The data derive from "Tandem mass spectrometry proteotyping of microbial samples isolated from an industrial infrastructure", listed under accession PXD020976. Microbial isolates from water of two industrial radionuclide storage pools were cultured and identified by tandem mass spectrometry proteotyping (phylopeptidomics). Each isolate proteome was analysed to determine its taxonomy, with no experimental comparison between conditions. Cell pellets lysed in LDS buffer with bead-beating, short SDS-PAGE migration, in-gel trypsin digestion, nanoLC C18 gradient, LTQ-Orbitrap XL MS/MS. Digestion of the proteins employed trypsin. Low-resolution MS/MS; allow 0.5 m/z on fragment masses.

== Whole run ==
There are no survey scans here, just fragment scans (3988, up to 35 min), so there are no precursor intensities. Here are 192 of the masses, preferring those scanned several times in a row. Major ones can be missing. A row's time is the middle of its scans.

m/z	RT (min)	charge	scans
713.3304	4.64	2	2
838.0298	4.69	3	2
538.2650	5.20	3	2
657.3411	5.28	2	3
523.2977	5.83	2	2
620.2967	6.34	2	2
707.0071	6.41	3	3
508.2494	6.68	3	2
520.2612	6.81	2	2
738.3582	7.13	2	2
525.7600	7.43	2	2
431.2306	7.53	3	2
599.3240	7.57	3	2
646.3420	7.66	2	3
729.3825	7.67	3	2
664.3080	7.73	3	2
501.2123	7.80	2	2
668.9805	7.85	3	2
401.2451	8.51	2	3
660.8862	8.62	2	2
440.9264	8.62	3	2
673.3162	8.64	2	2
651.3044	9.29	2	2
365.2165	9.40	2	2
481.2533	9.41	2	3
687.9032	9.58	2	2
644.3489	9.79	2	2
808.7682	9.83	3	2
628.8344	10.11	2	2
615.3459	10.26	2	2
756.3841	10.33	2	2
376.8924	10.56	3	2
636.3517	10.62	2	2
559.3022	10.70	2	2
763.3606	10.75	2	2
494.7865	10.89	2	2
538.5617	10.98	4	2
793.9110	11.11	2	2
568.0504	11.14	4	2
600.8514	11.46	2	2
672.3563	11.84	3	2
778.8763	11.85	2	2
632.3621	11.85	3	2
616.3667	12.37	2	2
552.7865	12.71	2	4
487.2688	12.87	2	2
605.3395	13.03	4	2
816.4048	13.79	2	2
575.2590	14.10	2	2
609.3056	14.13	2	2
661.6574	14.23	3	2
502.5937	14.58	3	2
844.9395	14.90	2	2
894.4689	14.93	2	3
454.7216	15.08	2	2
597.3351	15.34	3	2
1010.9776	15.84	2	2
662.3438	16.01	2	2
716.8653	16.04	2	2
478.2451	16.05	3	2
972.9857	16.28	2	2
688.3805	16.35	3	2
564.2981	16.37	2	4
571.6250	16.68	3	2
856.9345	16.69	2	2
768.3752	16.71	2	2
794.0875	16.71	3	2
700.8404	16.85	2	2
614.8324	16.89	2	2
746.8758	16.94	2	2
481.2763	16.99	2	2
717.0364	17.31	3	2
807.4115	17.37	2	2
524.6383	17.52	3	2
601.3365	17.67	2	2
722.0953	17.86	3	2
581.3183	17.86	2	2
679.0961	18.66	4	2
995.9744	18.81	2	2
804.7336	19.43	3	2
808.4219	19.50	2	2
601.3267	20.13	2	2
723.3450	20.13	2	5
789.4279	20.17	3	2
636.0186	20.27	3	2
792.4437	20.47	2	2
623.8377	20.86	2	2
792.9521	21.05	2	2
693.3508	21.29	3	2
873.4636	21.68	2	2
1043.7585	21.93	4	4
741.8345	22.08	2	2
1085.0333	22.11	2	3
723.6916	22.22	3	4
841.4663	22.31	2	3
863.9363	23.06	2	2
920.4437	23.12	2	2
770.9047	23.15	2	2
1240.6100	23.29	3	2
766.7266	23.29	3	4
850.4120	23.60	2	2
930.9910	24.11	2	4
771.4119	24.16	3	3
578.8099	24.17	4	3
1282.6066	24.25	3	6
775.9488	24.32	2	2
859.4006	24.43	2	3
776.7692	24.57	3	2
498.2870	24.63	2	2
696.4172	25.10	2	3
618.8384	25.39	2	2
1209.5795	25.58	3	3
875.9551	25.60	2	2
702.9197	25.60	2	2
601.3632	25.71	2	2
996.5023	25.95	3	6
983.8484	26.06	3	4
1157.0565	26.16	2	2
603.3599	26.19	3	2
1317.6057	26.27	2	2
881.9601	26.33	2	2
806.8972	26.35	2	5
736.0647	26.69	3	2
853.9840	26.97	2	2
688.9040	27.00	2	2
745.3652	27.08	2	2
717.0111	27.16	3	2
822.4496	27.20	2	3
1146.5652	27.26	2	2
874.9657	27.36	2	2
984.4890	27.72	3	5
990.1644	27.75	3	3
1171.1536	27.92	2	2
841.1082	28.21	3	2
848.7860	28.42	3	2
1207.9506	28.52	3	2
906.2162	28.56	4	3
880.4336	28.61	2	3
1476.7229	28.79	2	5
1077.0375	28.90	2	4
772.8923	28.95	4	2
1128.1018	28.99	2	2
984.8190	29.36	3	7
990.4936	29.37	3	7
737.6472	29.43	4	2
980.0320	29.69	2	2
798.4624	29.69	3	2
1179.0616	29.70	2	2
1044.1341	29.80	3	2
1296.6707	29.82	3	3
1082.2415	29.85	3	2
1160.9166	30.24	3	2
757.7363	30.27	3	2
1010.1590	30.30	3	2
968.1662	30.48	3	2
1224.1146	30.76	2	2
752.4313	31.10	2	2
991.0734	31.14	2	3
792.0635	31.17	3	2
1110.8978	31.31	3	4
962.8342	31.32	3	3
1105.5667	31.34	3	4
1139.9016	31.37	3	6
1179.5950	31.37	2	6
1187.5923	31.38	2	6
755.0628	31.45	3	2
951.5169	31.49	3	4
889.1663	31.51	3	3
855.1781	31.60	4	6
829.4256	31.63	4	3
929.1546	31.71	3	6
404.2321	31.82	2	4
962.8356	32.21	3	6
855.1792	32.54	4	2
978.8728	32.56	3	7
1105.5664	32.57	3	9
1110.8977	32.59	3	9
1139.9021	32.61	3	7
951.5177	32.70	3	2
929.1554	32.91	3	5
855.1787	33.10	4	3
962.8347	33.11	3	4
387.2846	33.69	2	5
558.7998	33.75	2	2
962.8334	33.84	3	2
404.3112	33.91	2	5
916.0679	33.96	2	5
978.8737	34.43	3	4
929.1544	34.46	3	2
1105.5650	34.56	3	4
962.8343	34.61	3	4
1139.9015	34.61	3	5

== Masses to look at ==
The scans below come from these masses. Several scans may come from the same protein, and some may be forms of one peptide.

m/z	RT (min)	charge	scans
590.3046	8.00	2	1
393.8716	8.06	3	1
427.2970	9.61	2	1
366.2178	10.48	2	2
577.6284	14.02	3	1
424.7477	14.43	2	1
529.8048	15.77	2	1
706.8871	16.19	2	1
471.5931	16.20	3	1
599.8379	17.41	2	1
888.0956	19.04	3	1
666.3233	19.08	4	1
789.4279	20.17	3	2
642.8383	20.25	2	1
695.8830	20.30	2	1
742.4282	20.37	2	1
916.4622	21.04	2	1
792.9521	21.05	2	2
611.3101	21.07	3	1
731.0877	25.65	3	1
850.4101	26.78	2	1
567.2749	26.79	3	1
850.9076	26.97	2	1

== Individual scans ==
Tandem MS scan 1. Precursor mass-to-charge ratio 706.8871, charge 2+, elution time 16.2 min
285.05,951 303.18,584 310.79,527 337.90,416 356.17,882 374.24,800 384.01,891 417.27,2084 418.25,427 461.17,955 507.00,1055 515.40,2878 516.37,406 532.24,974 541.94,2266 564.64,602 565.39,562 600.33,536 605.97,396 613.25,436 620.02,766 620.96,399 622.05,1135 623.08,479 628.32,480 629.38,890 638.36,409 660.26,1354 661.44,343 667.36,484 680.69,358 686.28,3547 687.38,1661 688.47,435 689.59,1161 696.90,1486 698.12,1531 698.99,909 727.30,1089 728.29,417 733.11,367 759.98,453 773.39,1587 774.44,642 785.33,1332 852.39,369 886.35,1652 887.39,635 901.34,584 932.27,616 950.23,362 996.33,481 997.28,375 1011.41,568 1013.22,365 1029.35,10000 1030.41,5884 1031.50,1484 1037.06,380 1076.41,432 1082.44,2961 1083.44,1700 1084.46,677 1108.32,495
Peptide candidates:
#1 GLNVPFVGPDNRK (confident, 99%)
Marked peaks: 303.18 is y2, 417.27 is y3, 532.24 is y4, 629.38 is y5, 686.28 is y6, 785.33 is y7, 1029.35 is y9, 515.40 is y9^2, 622.05 is y11^2, 285.05 is b3, 384.01 is b4, 628.32 is b6, 727.30 is b7, 996.33 is b10, 1011.41 is y9-H2O, 356.17 is a4, 1082.44 is a11, 698.12 is precursor-H2O^2, 418.25 is y3 13C, 687.38 is y6 13C, 728.29 is b7 13C, 997.28 is b10 13C, 1030.41 is y9 13C

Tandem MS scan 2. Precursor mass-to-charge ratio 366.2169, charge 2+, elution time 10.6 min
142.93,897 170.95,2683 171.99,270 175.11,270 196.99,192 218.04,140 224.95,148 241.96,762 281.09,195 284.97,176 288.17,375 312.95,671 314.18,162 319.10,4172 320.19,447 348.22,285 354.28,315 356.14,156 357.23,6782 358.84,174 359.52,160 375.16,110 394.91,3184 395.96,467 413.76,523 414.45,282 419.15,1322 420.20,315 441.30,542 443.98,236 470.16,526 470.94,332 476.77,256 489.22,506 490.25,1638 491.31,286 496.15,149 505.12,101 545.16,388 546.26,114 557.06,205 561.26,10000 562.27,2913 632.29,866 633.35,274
Peptide candidates:
#1 VAAAMLR (confident, 99%)
Marked peaks: 175.11 is y1, 288.17 is y2, 419.15 is y3, 490.25 is y4, 561.26 is y5, 632.29 is y6, 170.95 is b2, 241.96 is b3, 142.93 is a2, 357.23 is precursor-H2O^2, 420.20 is y3 13C, 491.31 is y4 13C, 562.27 is y5 13C, 633.35 is y6 13C

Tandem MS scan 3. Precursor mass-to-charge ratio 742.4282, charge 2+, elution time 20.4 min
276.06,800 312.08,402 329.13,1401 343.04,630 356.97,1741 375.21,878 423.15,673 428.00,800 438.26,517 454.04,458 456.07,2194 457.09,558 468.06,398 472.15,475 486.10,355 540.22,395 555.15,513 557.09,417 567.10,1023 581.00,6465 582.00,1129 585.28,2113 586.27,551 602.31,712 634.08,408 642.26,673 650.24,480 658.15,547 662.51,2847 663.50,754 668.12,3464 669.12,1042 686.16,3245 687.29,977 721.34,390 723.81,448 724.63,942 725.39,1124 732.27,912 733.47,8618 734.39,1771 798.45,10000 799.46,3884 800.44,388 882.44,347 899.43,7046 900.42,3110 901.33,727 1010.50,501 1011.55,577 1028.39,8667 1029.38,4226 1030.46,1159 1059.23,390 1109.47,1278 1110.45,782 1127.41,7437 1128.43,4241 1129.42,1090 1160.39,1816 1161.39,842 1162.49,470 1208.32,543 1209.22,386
Peptide candidates:
#1 LSGVVETPVNLVTR (confident, 99%)
Marked peaks: 276.06 is y2, 375.21 is y3, 602.31 is y5, 798.45 is y7, 899.43 is y8, 1028.39 is y9, 1127.41 is y10, 642.26 is y12^2, 356.97 is b4, 456.07 is b5, 585.28 is b6, 686.16 is b7, 1109.47 is b11, 1010.50 is y9-H2O, 438.26 is b5-H2O, 567.10 is b6-H2O, 668.12 is b7-H2O, 329.13 is a4, 428.00 is a5, 557.09 is a6, 658.15 is a7, 733.47 is precursor-H2O^2, 457.09 is b5 13C, 586.27 is b6 13C, 669.12 is b7-H2O 13C, 687.29 is b7 13C, 799.46 is y7 13C, 900.42 is y8 13C, 1029.38 is y9 13C, 1128.43 is y10 13C

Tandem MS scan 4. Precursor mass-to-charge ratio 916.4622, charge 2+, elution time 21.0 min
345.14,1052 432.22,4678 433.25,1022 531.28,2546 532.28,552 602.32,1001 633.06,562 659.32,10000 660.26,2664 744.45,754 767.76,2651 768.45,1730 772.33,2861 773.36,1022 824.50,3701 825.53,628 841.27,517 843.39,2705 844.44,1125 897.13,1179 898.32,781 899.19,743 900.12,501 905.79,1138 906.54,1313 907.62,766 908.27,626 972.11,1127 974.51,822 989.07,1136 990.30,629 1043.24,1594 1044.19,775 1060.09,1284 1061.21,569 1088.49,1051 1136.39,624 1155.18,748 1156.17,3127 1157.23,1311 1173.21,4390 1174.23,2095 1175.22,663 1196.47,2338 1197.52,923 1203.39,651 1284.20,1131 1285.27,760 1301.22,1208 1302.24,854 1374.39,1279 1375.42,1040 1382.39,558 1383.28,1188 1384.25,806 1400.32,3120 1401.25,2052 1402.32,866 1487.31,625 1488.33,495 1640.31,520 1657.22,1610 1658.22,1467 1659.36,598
Peptide candidates:
#1 ALLC[Carbamidomethyl]GNDNMAIGAVSAVR (confident, 99%)
Marked peaks: 345.14 is y3, 432.22 is y4, 531.28 is y5, 602.32 is y6, 659.32 is y7, 772.33 is y8, 843.39 is y9, 974.51 is y10, 1088.49 is y11, 1203.39 is y12, 1374.39 is y14, 767.76 is y15^2, 824.50 is y16^2, 989.07 is b9, 1060.09 is b10, 1173.21 is b11, 1400.32 is b14, 841.27 is b8-NH3, 1043.24 is b10-NH3, 1382.39 is b14-H2O, 433.25 is y4 13C, 532.28 is y5 13C, 660.26 is y7 13C, 773.36 is y8 13C, 844.44 is y9 13C, 1044.19 is b10-NH3 13C, 1061.21 is b10 13C, 1174.23 is b11 13C, 1375.42 is y14 13C, 1401.25 is b14 13C

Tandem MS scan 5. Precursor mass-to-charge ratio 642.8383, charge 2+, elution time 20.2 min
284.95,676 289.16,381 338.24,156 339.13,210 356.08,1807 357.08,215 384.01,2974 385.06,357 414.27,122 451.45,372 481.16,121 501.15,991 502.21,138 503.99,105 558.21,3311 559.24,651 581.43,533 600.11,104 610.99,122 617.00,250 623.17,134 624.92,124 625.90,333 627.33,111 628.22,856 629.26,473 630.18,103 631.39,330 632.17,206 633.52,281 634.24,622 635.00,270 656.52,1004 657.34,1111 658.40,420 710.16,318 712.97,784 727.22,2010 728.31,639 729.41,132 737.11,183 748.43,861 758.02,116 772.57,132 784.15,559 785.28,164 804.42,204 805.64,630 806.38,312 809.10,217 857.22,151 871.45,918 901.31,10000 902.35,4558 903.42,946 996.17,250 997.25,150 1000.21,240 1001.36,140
Relative to scan 1, this peptide measures about 128.10 Da lighter. Shared peaks include scan 1's b3, b4, b6 and b7. Moved by the same mass: scan 1's y3 to 289.16 (y2 here), y5 to 501.15 (y4 here), y6 to 558.21 (y5 here), y7 to 657.34 (y6 here), y9 to 901.31 (y8 here).
Peptide candidates:
#1 GLNVPFVGPDNR (confident, 99%)
Marked peaks: 289.16 is y2, 501.15 is y4, 558.21 is y5, 657.34 is y6, 804.42 is y7, 901.31 is y8, 284.95 is b3, 384.01 is b4, 628.22 is b6, 727.22 is b7, 784.15 is b8, 710.16 is b7-NH3, 356.08 is a4, 385.06 is b4 13C, 502.21 is y4 13C, 559.24 is y5 13C, 658.40 is y6 13C, 728.31 is b7 13C, 785.28 is b8 13C, 902.35 is y8 13C

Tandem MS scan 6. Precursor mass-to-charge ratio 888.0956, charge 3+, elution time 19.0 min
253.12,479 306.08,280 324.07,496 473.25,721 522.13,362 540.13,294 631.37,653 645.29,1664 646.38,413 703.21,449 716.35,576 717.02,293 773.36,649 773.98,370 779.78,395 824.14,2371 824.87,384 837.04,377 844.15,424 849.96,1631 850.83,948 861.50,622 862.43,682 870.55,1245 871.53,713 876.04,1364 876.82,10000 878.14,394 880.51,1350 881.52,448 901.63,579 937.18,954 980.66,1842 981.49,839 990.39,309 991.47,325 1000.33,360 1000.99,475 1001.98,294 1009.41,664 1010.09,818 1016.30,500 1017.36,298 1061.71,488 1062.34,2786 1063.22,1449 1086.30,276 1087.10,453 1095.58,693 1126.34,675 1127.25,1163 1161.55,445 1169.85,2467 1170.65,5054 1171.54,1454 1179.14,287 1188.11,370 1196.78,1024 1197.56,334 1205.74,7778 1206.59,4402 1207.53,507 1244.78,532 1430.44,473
Peptide candidates:
#1 DHASEYSLLTNGIRDETDTAGQIR (confident, 99%)
Marked peaks: 473.25 is y4, 645.29 is y6, 861.50 is y8, 990.39 is y9, 631.37 is y11^2, 716.35 is y13^2, 824.14 is y15^2, 880.51 is y16^2, 937.18 is y17^2, 980.66 is y18^2, 1062.34 is y19^2, 1169.85 is y21^2, 1205.74 is y22^2, 849.96 is y23^3, 253.12 is b2, 324.07 is b3, 540.13 is b5, 703.21 is b6, 1016.30 is b9, 837.04 is b15^2, 901.63 is b16^2, 1009.41 is b18^2, 1095.58 is b20^2, 1188.11 is b22^2, 1196.78 is y22-H2O^2, 306.08 is b3-H2O, 522.13 is b5-H2O, 646.38 is y6 13C, 1017.36 is b9 13C

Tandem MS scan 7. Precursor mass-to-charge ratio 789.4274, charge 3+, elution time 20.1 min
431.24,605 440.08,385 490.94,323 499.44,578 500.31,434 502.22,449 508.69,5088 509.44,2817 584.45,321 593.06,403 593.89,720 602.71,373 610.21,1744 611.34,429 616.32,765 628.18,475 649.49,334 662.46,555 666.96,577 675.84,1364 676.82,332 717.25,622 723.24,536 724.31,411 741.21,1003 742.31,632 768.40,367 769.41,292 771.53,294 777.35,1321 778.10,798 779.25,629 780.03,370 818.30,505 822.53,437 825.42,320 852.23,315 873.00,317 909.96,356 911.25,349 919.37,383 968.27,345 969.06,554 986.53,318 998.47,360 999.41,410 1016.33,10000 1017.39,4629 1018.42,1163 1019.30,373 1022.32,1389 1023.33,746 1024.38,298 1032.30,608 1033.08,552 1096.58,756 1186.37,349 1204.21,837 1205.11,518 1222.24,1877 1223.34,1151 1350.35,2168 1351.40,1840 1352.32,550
Peptide candidates:
#1 SLKPGDAVGIIEGIPTTTNAQQR (confident, 99%)
Marked peaks: 431.24 is y3, 502.22 is y4, 616.32 is y5, 717.25 is y6, 818.30 is y7, 919.37 is y8, 1016.33 is y9, 508.69 is y9^2, 593.89 is y11^2, 771.53 is y14^2, 768.40 is b8, 675.84 is b14^2, 1096.58 is b22^2, 998.47 is y9-H2O, 999.41 is y9-NH3, 610.21 is b13-H2O^2, 1017.39 is y9 13C

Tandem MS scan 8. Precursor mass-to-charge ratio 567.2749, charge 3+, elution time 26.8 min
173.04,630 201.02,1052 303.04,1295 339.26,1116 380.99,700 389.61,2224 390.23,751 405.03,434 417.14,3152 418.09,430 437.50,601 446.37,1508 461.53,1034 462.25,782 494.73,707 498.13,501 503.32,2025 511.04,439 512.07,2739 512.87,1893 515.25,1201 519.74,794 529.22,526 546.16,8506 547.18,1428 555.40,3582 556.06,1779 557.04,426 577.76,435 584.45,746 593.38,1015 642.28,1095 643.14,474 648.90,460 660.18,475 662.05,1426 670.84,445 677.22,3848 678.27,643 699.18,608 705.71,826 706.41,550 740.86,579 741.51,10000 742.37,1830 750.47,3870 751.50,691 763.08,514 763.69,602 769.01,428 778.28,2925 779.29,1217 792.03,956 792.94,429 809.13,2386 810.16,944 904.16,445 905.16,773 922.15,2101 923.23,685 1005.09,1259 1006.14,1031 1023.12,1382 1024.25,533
Peptide candidates:
#1 SLANEFFLTMENGAR (confident, 99%)
Marked peaks: 303.04 is y3, 417.14 is y4, 546.16 is y5, 677.22 is y6, 339.26 is y6^2, 778.28 is y7, 389.61 is y7^2, 446.37 is y8^2, 519.74 is y9^2, 593.38 is y10^2, 750.47 is y13^2, 201.02 is b2, 515.25 is b5, 662.05 is b6, 809.13 is b7, 461.53 is b8^2, 512.07 is b9^2, 577.76 is b10^2, 642.28 is b11^2, 699.18 is b12^2, 529.22 is y5-NH3, 660.18 is y6-NH3, 705.71 is y12-H2O^2, 741.51 is y13-H2O^2, 498.13 is b5-NH3, 503.32 is b9-H2O^2, 173.04 is a2, 418.09 is y4 13C, 547.18 is y5 13C, 678.27 is y6 13C, 779.29 is y7 13C, 810.16 is b7 13C

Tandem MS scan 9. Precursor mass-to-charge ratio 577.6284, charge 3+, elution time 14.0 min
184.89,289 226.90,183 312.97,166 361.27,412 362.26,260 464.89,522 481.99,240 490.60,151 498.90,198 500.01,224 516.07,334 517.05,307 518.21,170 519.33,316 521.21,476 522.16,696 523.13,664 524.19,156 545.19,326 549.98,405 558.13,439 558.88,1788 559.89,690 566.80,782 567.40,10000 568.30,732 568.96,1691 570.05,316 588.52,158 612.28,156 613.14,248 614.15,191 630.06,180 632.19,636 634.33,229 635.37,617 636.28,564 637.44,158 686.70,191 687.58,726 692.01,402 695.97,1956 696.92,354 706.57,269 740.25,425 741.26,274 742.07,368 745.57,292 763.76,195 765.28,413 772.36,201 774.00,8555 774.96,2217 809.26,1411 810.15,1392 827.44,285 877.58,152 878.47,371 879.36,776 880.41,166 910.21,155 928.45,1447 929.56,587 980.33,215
Peptide candidates:
#1 IAGVQSGEWEIDKGNK (confident, 99%)
Marked peaks: 695.97 is y12^2, 745.57 is y13^2, 774.00 is y14^2, 809.26 is y15^2, 928.45 is b9, 929.56 is b9 13C

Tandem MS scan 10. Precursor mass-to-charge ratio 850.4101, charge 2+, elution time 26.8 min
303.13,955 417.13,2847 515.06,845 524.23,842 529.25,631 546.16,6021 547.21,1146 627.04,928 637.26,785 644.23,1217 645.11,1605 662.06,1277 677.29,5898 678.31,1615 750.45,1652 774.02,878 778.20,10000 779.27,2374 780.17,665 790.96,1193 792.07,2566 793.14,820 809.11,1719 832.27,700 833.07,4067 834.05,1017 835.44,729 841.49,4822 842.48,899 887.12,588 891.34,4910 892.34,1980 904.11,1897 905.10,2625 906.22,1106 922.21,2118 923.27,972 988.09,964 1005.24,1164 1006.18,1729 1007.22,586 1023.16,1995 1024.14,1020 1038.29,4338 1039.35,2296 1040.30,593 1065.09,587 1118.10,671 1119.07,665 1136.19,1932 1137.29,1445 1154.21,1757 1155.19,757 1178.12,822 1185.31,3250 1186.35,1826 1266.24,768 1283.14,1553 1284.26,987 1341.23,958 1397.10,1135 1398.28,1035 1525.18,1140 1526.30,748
Same neutral mass as scan 8, at another charge and at about the same time. Shared peaks include that scan's b6, b7, y3, y4, y5, y6, y7 and y13^2.
Peptide candidates:
#1 SLANEFFLTMENGAR (confident, 99%)
Marked peaks: 303.13 is y3, 417.13 is y4, 546.16 is y5, 677.29 is y6, 778.20 is y7, 891.34 is y8, 1038.29 is y9, 1185.31 is y10, 750.45 is y13^2, 515.06 is b5, 662.06 is b6, 809.11 is b7, 922.21 is b8, 1023.16 is b9, 1154.21 is b10, 644.23 is b6-H2O, 645.11 is b6-NH3, 792.07 is b7-NH3, 905.10 is b8-NH3, 1005.24 is b9-H2O, 1006.18 is b9-NH3, 1266.24 is b11-NH3, 841.49 is precursor-H2O^2, 547.21 is y5 13C, 678.31 is y6 13C, 779.27 is y7 13C, 793.14 is b7-NH3 13C, 892.34 is y8 13C, 906.22 is b8-NH3 13C, 923.27 is b8 13C, 1007.22 is b9-NH3 13C, 1024.14 is b9 13C, 1039.35 is y9 13C, 1155.19 is b10 13C, 1186.35 is y10 13C

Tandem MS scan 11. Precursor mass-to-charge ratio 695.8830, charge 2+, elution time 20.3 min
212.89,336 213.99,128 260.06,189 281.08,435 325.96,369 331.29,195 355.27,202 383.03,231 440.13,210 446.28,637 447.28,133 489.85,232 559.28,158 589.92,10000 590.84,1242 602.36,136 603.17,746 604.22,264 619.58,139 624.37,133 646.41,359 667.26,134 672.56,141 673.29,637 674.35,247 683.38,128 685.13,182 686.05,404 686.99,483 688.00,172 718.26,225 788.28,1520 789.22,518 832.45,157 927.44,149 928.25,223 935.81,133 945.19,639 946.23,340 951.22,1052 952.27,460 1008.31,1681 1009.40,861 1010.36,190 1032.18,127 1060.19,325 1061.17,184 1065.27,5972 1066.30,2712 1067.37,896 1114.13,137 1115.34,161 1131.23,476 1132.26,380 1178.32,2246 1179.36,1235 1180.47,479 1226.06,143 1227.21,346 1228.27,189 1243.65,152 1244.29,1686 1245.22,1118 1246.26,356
Peptide candidates:
#1 VLIGGYDNIDAIK (confident, 99%)
Marked peaks: 446.28 is y4, 673.29 is y6, 788.28 is y7, 951.22 is y8, 1008.31 is y9, 1065.27 is y10, 1178.32 is y11, 589.92 is y11^2, 646.41 is y12^2, 212.89 is b2, 325.96 is b3, 383.03 is b4, 440.13 is b5, 603.17 is b6, 718.26 is b7, 945.19 is b9, 1060.19 is b10, 1131.23 is b11, 1244.29 is b12, 928.25 is b9-NH3, 447.28 is y4 13C, 604.22 is b6 13C, 674.35 is y6 13C, 789.22 is y7 13C, 946.23 is b9 13C, 952.27 is y8 13C, 1009.40 is y9 13C, 1061.17 is b10 13C, 1066.30 is y10 13C, 1132.26 is b11 13C, 1179.36 is y11 13C, 1245.22 is b12 13C

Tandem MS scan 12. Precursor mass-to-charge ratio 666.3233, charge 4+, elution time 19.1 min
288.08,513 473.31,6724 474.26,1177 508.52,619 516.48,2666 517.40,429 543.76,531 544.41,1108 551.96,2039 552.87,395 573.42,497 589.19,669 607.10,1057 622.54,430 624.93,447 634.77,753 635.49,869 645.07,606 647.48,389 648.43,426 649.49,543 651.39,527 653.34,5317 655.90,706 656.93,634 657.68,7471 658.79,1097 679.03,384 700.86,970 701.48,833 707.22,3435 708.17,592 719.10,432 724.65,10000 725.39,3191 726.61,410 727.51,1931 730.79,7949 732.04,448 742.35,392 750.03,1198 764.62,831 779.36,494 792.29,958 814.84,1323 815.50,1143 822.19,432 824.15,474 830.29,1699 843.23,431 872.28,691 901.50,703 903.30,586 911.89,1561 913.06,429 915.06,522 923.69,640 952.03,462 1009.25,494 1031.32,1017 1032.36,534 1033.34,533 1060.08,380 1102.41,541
Peptide candidates:
#1 DHASEYSLLTNGIRDETDTAGQIR (confident, 99%)
Marked peaks: 288.08 is y2, 473.31 is y4, 544.41 is y5, 903.30 is b8, 701.48 is b13^2, 779.36 is b14^2, 901.50 is b16^2, 952.03 is b17^2, 1060.08 is b19^2, 707.22 is b19^3, 730.79 is b20^3, 750.03 is b21^3, 830.29 is b23^3, 742.35 is y7-H2O, 764.62 is y14-H2O^2, 814.84 is y15-H2O^2, 474.26 is y4 13C

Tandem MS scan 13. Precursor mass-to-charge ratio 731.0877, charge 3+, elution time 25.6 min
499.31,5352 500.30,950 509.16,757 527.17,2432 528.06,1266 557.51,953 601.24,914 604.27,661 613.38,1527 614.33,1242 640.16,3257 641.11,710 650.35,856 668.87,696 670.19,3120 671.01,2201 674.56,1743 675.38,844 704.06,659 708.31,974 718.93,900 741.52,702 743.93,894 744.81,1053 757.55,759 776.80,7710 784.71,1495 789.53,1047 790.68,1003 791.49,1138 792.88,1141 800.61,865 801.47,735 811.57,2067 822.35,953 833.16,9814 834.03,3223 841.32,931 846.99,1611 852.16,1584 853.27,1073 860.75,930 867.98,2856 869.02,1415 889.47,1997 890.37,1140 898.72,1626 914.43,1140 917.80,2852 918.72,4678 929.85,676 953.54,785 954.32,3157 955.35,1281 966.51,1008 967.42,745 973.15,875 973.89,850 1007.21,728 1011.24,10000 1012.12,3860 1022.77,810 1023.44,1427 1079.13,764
Peptide candidates:
#1 AVDAGILVINIDNRLDPAALK (confident, 99%)
Marked peaks: 499.31 is y5, 613.38 is y11^2, 670.19 is y12^2, 776.80 is y14^2, 833.16 is y15^2, 889.47 is y16^2, 953.54 is y18^2, 1011.24 is y19^2, 527.17 is b6, 640.16 is b7, 789.53 is b15^2, 846.99 is b16^2, 604.27 is y11-H2O^2, 509.16 is b6-H2O, 966.51 is b10 or b19^2, 500.30 is y5 13C, 641.11 is b7 13C

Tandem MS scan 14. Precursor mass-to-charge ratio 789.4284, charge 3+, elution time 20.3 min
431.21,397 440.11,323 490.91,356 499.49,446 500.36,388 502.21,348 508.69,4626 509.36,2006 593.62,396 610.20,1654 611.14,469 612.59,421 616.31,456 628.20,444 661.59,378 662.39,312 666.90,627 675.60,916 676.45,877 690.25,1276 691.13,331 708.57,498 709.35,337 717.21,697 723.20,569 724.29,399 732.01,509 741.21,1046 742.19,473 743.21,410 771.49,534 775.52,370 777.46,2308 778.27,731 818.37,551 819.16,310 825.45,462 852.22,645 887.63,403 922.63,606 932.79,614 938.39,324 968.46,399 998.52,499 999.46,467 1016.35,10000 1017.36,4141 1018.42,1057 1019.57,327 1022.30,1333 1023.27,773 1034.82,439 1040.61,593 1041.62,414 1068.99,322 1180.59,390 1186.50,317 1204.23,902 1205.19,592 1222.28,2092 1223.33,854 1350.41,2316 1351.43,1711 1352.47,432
The same precursor as scan 7 and at about the same time. The peaks in common include that scan's y3, y4, y5, y6, y7, y9, y9^2 and y14^2.
Peptide candidates:
#1 SLKPGDAVGIIEGIPTTTNAQQR (confident, 99%)
Marked peaks: 431.21 is y3, 502.21 is y4, 616.31 is y5, 717.21 is y6, 818.37 is y7, 1016.35 is y9, 508.69 is y9^2, 1186.50 is y11, 771.49 is y14^2, 938.39 is b10, 1180.59 is b12, 1350.41 is b14, 675.60 is b14^2, 968.46 is b20^2, 610.20 is b13-H2O^2, 1017.36 is y9 13C, 1351.43 is b14 13C

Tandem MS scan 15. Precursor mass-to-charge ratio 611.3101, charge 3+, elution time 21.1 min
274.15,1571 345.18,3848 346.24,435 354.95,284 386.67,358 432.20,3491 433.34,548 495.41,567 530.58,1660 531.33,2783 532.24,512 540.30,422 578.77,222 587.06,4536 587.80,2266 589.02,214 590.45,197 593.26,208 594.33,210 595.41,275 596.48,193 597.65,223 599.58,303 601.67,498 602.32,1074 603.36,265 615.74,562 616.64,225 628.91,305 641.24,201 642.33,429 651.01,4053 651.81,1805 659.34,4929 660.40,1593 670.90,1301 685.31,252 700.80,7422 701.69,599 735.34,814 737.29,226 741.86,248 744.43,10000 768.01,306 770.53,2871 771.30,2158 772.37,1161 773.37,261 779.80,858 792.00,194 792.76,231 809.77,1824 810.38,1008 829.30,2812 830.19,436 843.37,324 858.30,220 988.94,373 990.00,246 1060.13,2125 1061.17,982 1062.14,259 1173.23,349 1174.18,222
The same neutral mass as scan 4, in a different charge state and at about the same time. The peaks in common include that scan's y3, y4, y5, y6, y7, y9 and y15^2.
Peptide candidates:
#1 ALLC[Carbamidomethyl]GNDNMAIGAVSAVR (confident, 99%)
Marked peaks: 274.15 is y2, 345.18 is y3, 432.20 is y4, 531.33 is y5, 602.32 is y6, 659.34 is y7, 386.67 is y8^2, 843.37 is y9, 768.01 is y15^2, 858.30 is b8, 530.58 is b10^2, 587.06 is b11^2, 615.74 is b12^2, 700.80 is b14^2, 744.43 is b15^2, 779.80 is b16^2, 829.30 is b17^2, 641.24 is y7-H2O, 735.34 is b15-H2O^2, 651.01 is b13^2 or y13-NH3^2, 433.34 is y4 13C, 532.24 is y5 13C, 603.36 is y6 13C, 660.40 is y7 13C

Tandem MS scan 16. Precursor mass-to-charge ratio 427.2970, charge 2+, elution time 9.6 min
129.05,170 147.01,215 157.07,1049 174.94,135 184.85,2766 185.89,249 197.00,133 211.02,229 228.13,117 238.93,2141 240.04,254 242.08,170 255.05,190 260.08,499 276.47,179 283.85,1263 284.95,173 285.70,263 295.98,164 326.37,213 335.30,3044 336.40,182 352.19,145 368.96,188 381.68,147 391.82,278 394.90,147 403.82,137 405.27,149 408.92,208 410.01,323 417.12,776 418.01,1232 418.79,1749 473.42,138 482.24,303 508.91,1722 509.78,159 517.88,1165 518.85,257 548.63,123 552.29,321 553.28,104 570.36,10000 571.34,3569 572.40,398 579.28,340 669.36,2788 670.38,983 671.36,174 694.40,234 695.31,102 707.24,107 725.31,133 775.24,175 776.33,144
Peptide candidates:
#1 ALVPVVKK (confident, 99%)
Marked peaks: 147.01 is y1, 570.36 is y5, 285.70 is y5^2, 669.36 is y6, 335.30 is y6^2, 391.82 is y7^2, 184.85 is b2, 283.85 is b3, 579.28 is b6, 552.29 is y5-H2O, 157.07 is a2, 418.01 is precursor-H2O^2, 571.34 is y5 13C, 670.38 is y6 13C

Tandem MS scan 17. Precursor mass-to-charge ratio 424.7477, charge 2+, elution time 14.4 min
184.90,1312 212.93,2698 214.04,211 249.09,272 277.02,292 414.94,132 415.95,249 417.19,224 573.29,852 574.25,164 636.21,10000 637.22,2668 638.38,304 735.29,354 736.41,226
Peptide candidates:
#1 LVGDFVAK (probable, 90%)
Marked peaks: 636.21 is y6, 735.29 is y7, 212.93 is b2, 184.90 is a2, 637.22 is y6 13C

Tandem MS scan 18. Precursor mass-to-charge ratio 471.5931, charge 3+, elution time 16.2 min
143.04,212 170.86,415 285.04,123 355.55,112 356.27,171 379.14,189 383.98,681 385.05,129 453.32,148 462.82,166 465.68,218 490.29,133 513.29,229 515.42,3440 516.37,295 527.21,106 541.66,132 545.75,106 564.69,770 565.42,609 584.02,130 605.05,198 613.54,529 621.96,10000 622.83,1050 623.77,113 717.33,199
Peptide candidates:
#1 GLNVPFVGPDNRK (probable, 90%)
Marked peaks: 515.42 is y9^2, 564.69 is y10^2, 621.96 is y11^2, 170.86 is b2, 465.68 is precursor-H2O^3

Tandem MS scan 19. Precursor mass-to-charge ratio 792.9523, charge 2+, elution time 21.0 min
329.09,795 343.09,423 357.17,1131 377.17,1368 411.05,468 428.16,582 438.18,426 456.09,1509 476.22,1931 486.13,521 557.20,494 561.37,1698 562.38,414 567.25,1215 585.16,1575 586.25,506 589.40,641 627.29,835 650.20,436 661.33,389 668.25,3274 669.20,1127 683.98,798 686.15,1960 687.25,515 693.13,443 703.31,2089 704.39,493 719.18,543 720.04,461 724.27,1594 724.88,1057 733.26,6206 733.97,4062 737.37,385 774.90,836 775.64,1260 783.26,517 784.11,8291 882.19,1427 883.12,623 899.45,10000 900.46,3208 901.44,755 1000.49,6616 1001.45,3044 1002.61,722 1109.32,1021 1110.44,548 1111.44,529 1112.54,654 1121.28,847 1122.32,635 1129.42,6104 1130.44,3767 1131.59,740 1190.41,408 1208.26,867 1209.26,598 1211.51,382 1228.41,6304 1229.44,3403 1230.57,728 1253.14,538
Against scan 3, this peptide measures about 101.05 Da heavier. Recurring here: scan 3's b4, b5, b6, b7 and b11. Shifted by that mass: scan 3's y2 to 377.17 (y3 here), y3 to 476.22 (y4 here), y5 to 703.31 (y6 here), y7 to 899.45 (y8 here), y8 to 1000.49 (y9 here).
Peptide candidates:
#1 LSGVVETPVNLVTRT (confident, 99%)
Marked peaks: 377.17 is y3, 476.22 is y4, 589.40 is y5, 703.31 is y6, 899.45 is y8, 1000.49 is y9, 1129.42 is y10, 1228.41 is y11, 357.17 is b4, 456.09 is b5, 585.16 is b6, 686.15 is b7, 783.26 is b8, 882.19 is b9, 1109.32 is b11, 733.26 is b14^2, 1112.54 is y10-NH3, 1211.51 is y11-NH3, 438.18 is b5-H2O, 567.25 is b6-H2O, 668.25 is b7-H2O, 1190.41 is b12-H2O, 329.09 is a4, 428.16 is a5, 557.20 is a6, 784.11 is precursor-H2O^2, 586.25 is b6 13C, 669.20 is b7-H2O 13C, 687.25 is b7 13C, 704.39 is y6 13C, 883.12 is b9 13C, 900.46 is y8 13C, 1001.45 is y9 13C, 1110.44 is b11 13C, 1130.44 is y10 13C, 1229.44 is y11 13C

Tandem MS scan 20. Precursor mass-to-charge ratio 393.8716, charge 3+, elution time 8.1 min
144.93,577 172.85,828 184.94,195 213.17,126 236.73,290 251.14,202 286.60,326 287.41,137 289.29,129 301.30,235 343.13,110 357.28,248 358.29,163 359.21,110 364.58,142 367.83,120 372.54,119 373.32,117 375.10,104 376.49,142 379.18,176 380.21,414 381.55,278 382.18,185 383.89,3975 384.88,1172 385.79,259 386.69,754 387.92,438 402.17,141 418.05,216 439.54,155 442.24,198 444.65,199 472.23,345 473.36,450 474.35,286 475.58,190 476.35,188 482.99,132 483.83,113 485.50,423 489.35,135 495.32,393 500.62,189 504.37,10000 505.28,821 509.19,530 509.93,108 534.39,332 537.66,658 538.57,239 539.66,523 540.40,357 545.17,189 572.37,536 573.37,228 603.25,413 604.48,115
Peptide candidates:
#1 TAGFKDAAEAAK (confident, 99%)
Marked peaks: 504.37 is y10^2, 172.85 is b2

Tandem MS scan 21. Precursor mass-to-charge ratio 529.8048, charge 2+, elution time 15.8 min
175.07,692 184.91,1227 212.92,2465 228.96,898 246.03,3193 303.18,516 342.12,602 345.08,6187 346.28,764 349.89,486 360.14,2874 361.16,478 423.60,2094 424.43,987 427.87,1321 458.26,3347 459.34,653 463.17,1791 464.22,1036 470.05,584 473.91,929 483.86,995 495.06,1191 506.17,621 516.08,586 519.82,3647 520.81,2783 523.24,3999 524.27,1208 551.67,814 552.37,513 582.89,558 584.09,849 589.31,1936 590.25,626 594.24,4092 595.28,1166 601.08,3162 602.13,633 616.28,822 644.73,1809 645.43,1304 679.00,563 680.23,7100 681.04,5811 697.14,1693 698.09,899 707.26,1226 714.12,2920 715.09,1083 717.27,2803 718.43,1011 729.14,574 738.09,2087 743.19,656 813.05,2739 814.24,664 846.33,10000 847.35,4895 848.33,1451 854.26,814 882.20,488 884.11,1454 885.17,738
Peptide candidates:
#1 LVEQMLVAR (possible, 50%)
#2 LVEQMIVAR (possible, 50%)
Leucine and isoleucine cannot be told apart here.
Marked peaks, taking the likeliest candidate: 175.07 is y1, 246.03 is y2, 345.08 is y3, 458.26 is y4, 589.31 is y5, 717.27 is y6, 846.33 is y7, 423.60 is y7^2, 212.92 is b2, 342.12 is b3, 470.05 is b4, 601.08 is b5, 714.12 is b6, 228.96 is y2-NH3, 584.09 is b5-NH3, 697.14 is b6-NH3, 184.91 is a2, 459.34 is y4 13C, 590.25 is y5 13C, 602.13 is b5 13C, 698.09 is b6-NH3 13C, 715.09 is b6 13C, 718.43 is y6 13C, 847.35 is y7 13C

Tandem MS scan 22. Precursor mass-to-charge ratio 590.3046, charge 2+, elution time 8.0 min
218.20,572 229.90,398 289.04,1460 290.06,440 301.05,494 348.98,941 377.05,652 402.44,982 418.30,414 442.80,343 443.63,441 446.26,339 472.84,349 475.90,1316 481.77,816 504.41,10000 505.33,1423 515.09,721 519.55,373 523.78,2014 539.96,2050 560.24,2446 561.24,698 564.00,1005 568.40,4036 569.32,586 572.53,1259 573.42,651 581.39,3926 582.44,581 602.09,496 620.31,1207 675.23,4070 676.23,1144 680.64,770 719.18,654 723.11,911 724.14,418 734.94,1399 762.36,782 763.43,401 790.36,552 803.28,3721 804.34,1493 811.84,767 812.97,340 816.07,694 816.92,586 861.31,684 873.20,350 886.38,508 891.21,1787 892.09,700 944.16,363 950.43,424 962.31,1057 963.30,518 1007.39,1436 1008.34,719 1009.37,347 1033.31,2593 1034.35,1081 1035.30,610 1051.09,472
Peptide candidates:
#1 TAGFKDAAEAAK (confident, 99%)
Marked peaks: 289.04 is y3, 560.24 is y6, 675.23 is y7, 803.28 is y8, 402.44 is y8^2, 950.43 is y9, 475.90 is y9^2, 1007.39 is y10, 504.41 is y10^2, 539.96 is y11^2, 229.90 is b3, 377.05 is b4, 620.31 is b6, 762.36 is b8, 891.21 is b9, 962.31 is b10, 481.77 is b10^2, 1033.31 is b11, 602.09 is b6-H2O, 873.20 is b9-H2O, 348.98 is a4, 581.39 is precursor-H2O^2, 561.24 is y6 13C, 676.23 is y7 13C, 763.43 is b8 13C, 804.34 is y8 13C, 892.09 is b9 13C, 963.30 is b10 13C, 1008.34 is y10 13C, 1034.35 is b11 13C

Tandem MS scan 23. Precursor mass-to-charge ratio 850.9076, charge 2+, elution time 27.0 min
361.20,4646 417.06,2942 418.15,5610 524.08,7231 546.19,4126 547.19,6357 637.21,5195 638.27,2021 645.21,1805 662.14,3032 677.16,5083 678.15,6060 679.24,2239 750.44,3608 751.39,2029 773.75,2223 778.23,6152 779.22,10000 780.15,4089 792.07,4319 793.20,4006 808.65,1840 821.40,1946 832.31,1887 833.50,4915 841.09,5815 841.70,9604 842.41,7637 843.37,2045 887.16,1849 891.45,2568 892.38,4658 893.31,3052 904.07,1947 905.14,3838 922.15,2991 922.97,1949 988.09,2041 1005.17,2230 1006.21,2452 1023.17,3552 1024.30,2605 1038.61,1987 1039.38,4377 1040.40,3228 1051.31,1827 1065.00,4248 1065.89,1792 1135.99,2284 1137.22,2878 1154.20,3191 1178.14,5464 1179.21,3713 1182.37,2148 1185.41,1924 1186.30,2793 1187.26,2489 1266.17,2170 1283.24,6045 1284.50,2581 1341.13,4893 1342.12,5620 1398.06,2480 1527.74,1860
Peptide candidates:
#1 SLANEFFLTMENGAR at M+1 (possible, 60%)
#2 SLANEFFLTMEN[Deamidated]GAR (unlikely, 35%)
Deamidation and a 13C precursor both add about 1 Da.
Marked peaks, taking the likeliest candidate: 417.06 is y4, 546.19 is y5, 677.16 is y6, 778.23 is y7, 891.45 is y8, 1038.61 is y9, 1185.41 is y10, 750.44 is y13^2, 662.14 is b6, 922.15 is b8, 645.21 is b6-NH3, 841.70 is precursor-H2O^2, 922.97 is b8 13C

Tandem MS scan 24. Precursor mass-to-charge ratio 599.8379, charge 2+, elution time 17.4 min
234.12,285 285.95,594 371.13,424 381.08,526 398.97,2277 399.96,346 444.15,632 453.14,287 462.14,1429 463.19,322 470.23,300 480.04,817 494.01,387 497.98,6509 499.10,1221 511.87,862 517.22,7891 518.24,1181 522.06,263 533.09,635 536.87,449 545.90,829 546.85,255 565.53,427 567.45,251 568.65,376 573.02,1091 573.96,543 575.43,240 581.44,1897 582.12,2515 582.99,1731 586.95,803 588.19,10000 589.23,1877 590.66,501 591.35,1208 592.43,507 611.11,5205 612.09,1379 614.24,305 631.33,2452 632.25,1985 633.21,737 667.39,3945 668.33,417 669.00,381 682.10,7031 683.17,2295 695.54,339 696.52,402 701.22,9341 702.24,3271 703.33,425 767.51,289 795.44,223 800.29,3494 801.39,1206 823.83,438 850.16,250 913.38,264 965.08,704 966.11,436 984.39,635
Peptide candidates:
#1 VDALVLAPADSK (confident, 99%)
Marked peaks: 234.12 is y2, 517.22 is y5, 588.19 is y6, 701.22 is y7, 800.29 is y8, 913.38 is y9, 984.39 is y10, 285.95 is b3, 398.97 is b4, 497.98 is b5, 611.11 is b6, 682.10 is b7, 381.08 is b4-H2O, 480.04 is b5-H2O, 371.13 is a4, 470.23 is a5, 590.66 is precursor-H2O^2, 399.96 is b4 13C, 499.10 is b5 13C, 518.24 is y5 13C, 589.23 is y6 13C, 612.09 is b6 13C, 683.17 is b7 13C, 702.24 is y7 13C, 801.39 is y8 13C

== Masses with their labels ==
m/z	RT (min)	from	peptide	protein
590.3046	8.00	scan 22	TAGFKDAAEAAK	rbsB
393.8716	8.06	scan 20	TAGFKDAAEAAK	rbsB
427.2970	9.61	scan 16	ALVPVVKK	rbsB
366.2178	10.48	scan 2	VAAAMLR	rbsB
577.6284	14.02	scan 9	IAGVQSGEWEIDKGNK	rbsB
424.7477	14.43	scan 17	LVGDFVAK	rbsB
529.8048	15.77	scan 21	LVEQMLVAR (I or L uncertain)	rbsB
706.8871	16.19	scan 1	GLNVPFVGPDNRK	rbsB
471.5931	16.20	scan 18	GLNVPFVGPDNRK	rbsB
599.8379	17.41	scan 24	VDALVLAPADSK	rbsB
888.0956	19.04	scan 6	DHASEYSLLTNGIRDETDTAGQIR	rbsB
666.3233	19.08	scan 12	DHASEYSLLTNGIRDETDTAGQIR	rbsB
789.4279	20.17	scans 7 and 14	SLKPGDAVGIIEGIPTTTNAQQR	rbsB
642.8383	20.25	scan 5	GLNVPFVGPDNR	rbsB
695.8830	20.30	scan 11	VLIGGYDNIDAIK	rbsB
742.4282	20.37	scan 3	LSGVVETPVNLVTR	rbsB
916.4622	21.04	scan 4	ALLC[Carbamidomethyl]GNDNMAIGAVSAVR	rbsB
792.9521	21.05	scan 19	LSGVVETPVNLVTRT	rbsB
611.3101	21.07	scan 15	ALLC[Carbamidomethyl]GNDNMAIGAVSAVR	rbsB
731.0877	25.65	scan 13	AVDAGILVINIDNRLDPAALK	rbsB
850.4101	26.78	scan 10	SLANEFFLTMENGAR	rbsB
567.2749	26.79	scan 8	SLANEFFLTMENGAR	rbsB
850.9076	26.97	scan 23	SLANEFFLTMENGAR at M+1 (uncertain)	rbsB

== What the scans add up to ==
- Scans 1, 2, 3, 4, 5, 6, 7, 8, 9, 10, 11, 12, 13, 14, 15, 16, 17, 18, 19, 20, 21, 22, 23 and 24: 17 peptides of Ribose import binding protein RbsB (rbsB, A0A2P4RJ47, Ralstonia pickettii). These scans cover residues 43-57, 62-135, 138-150, 154-196, 199-221, 228-245, 253-265 and 305-319 of its 319 residues.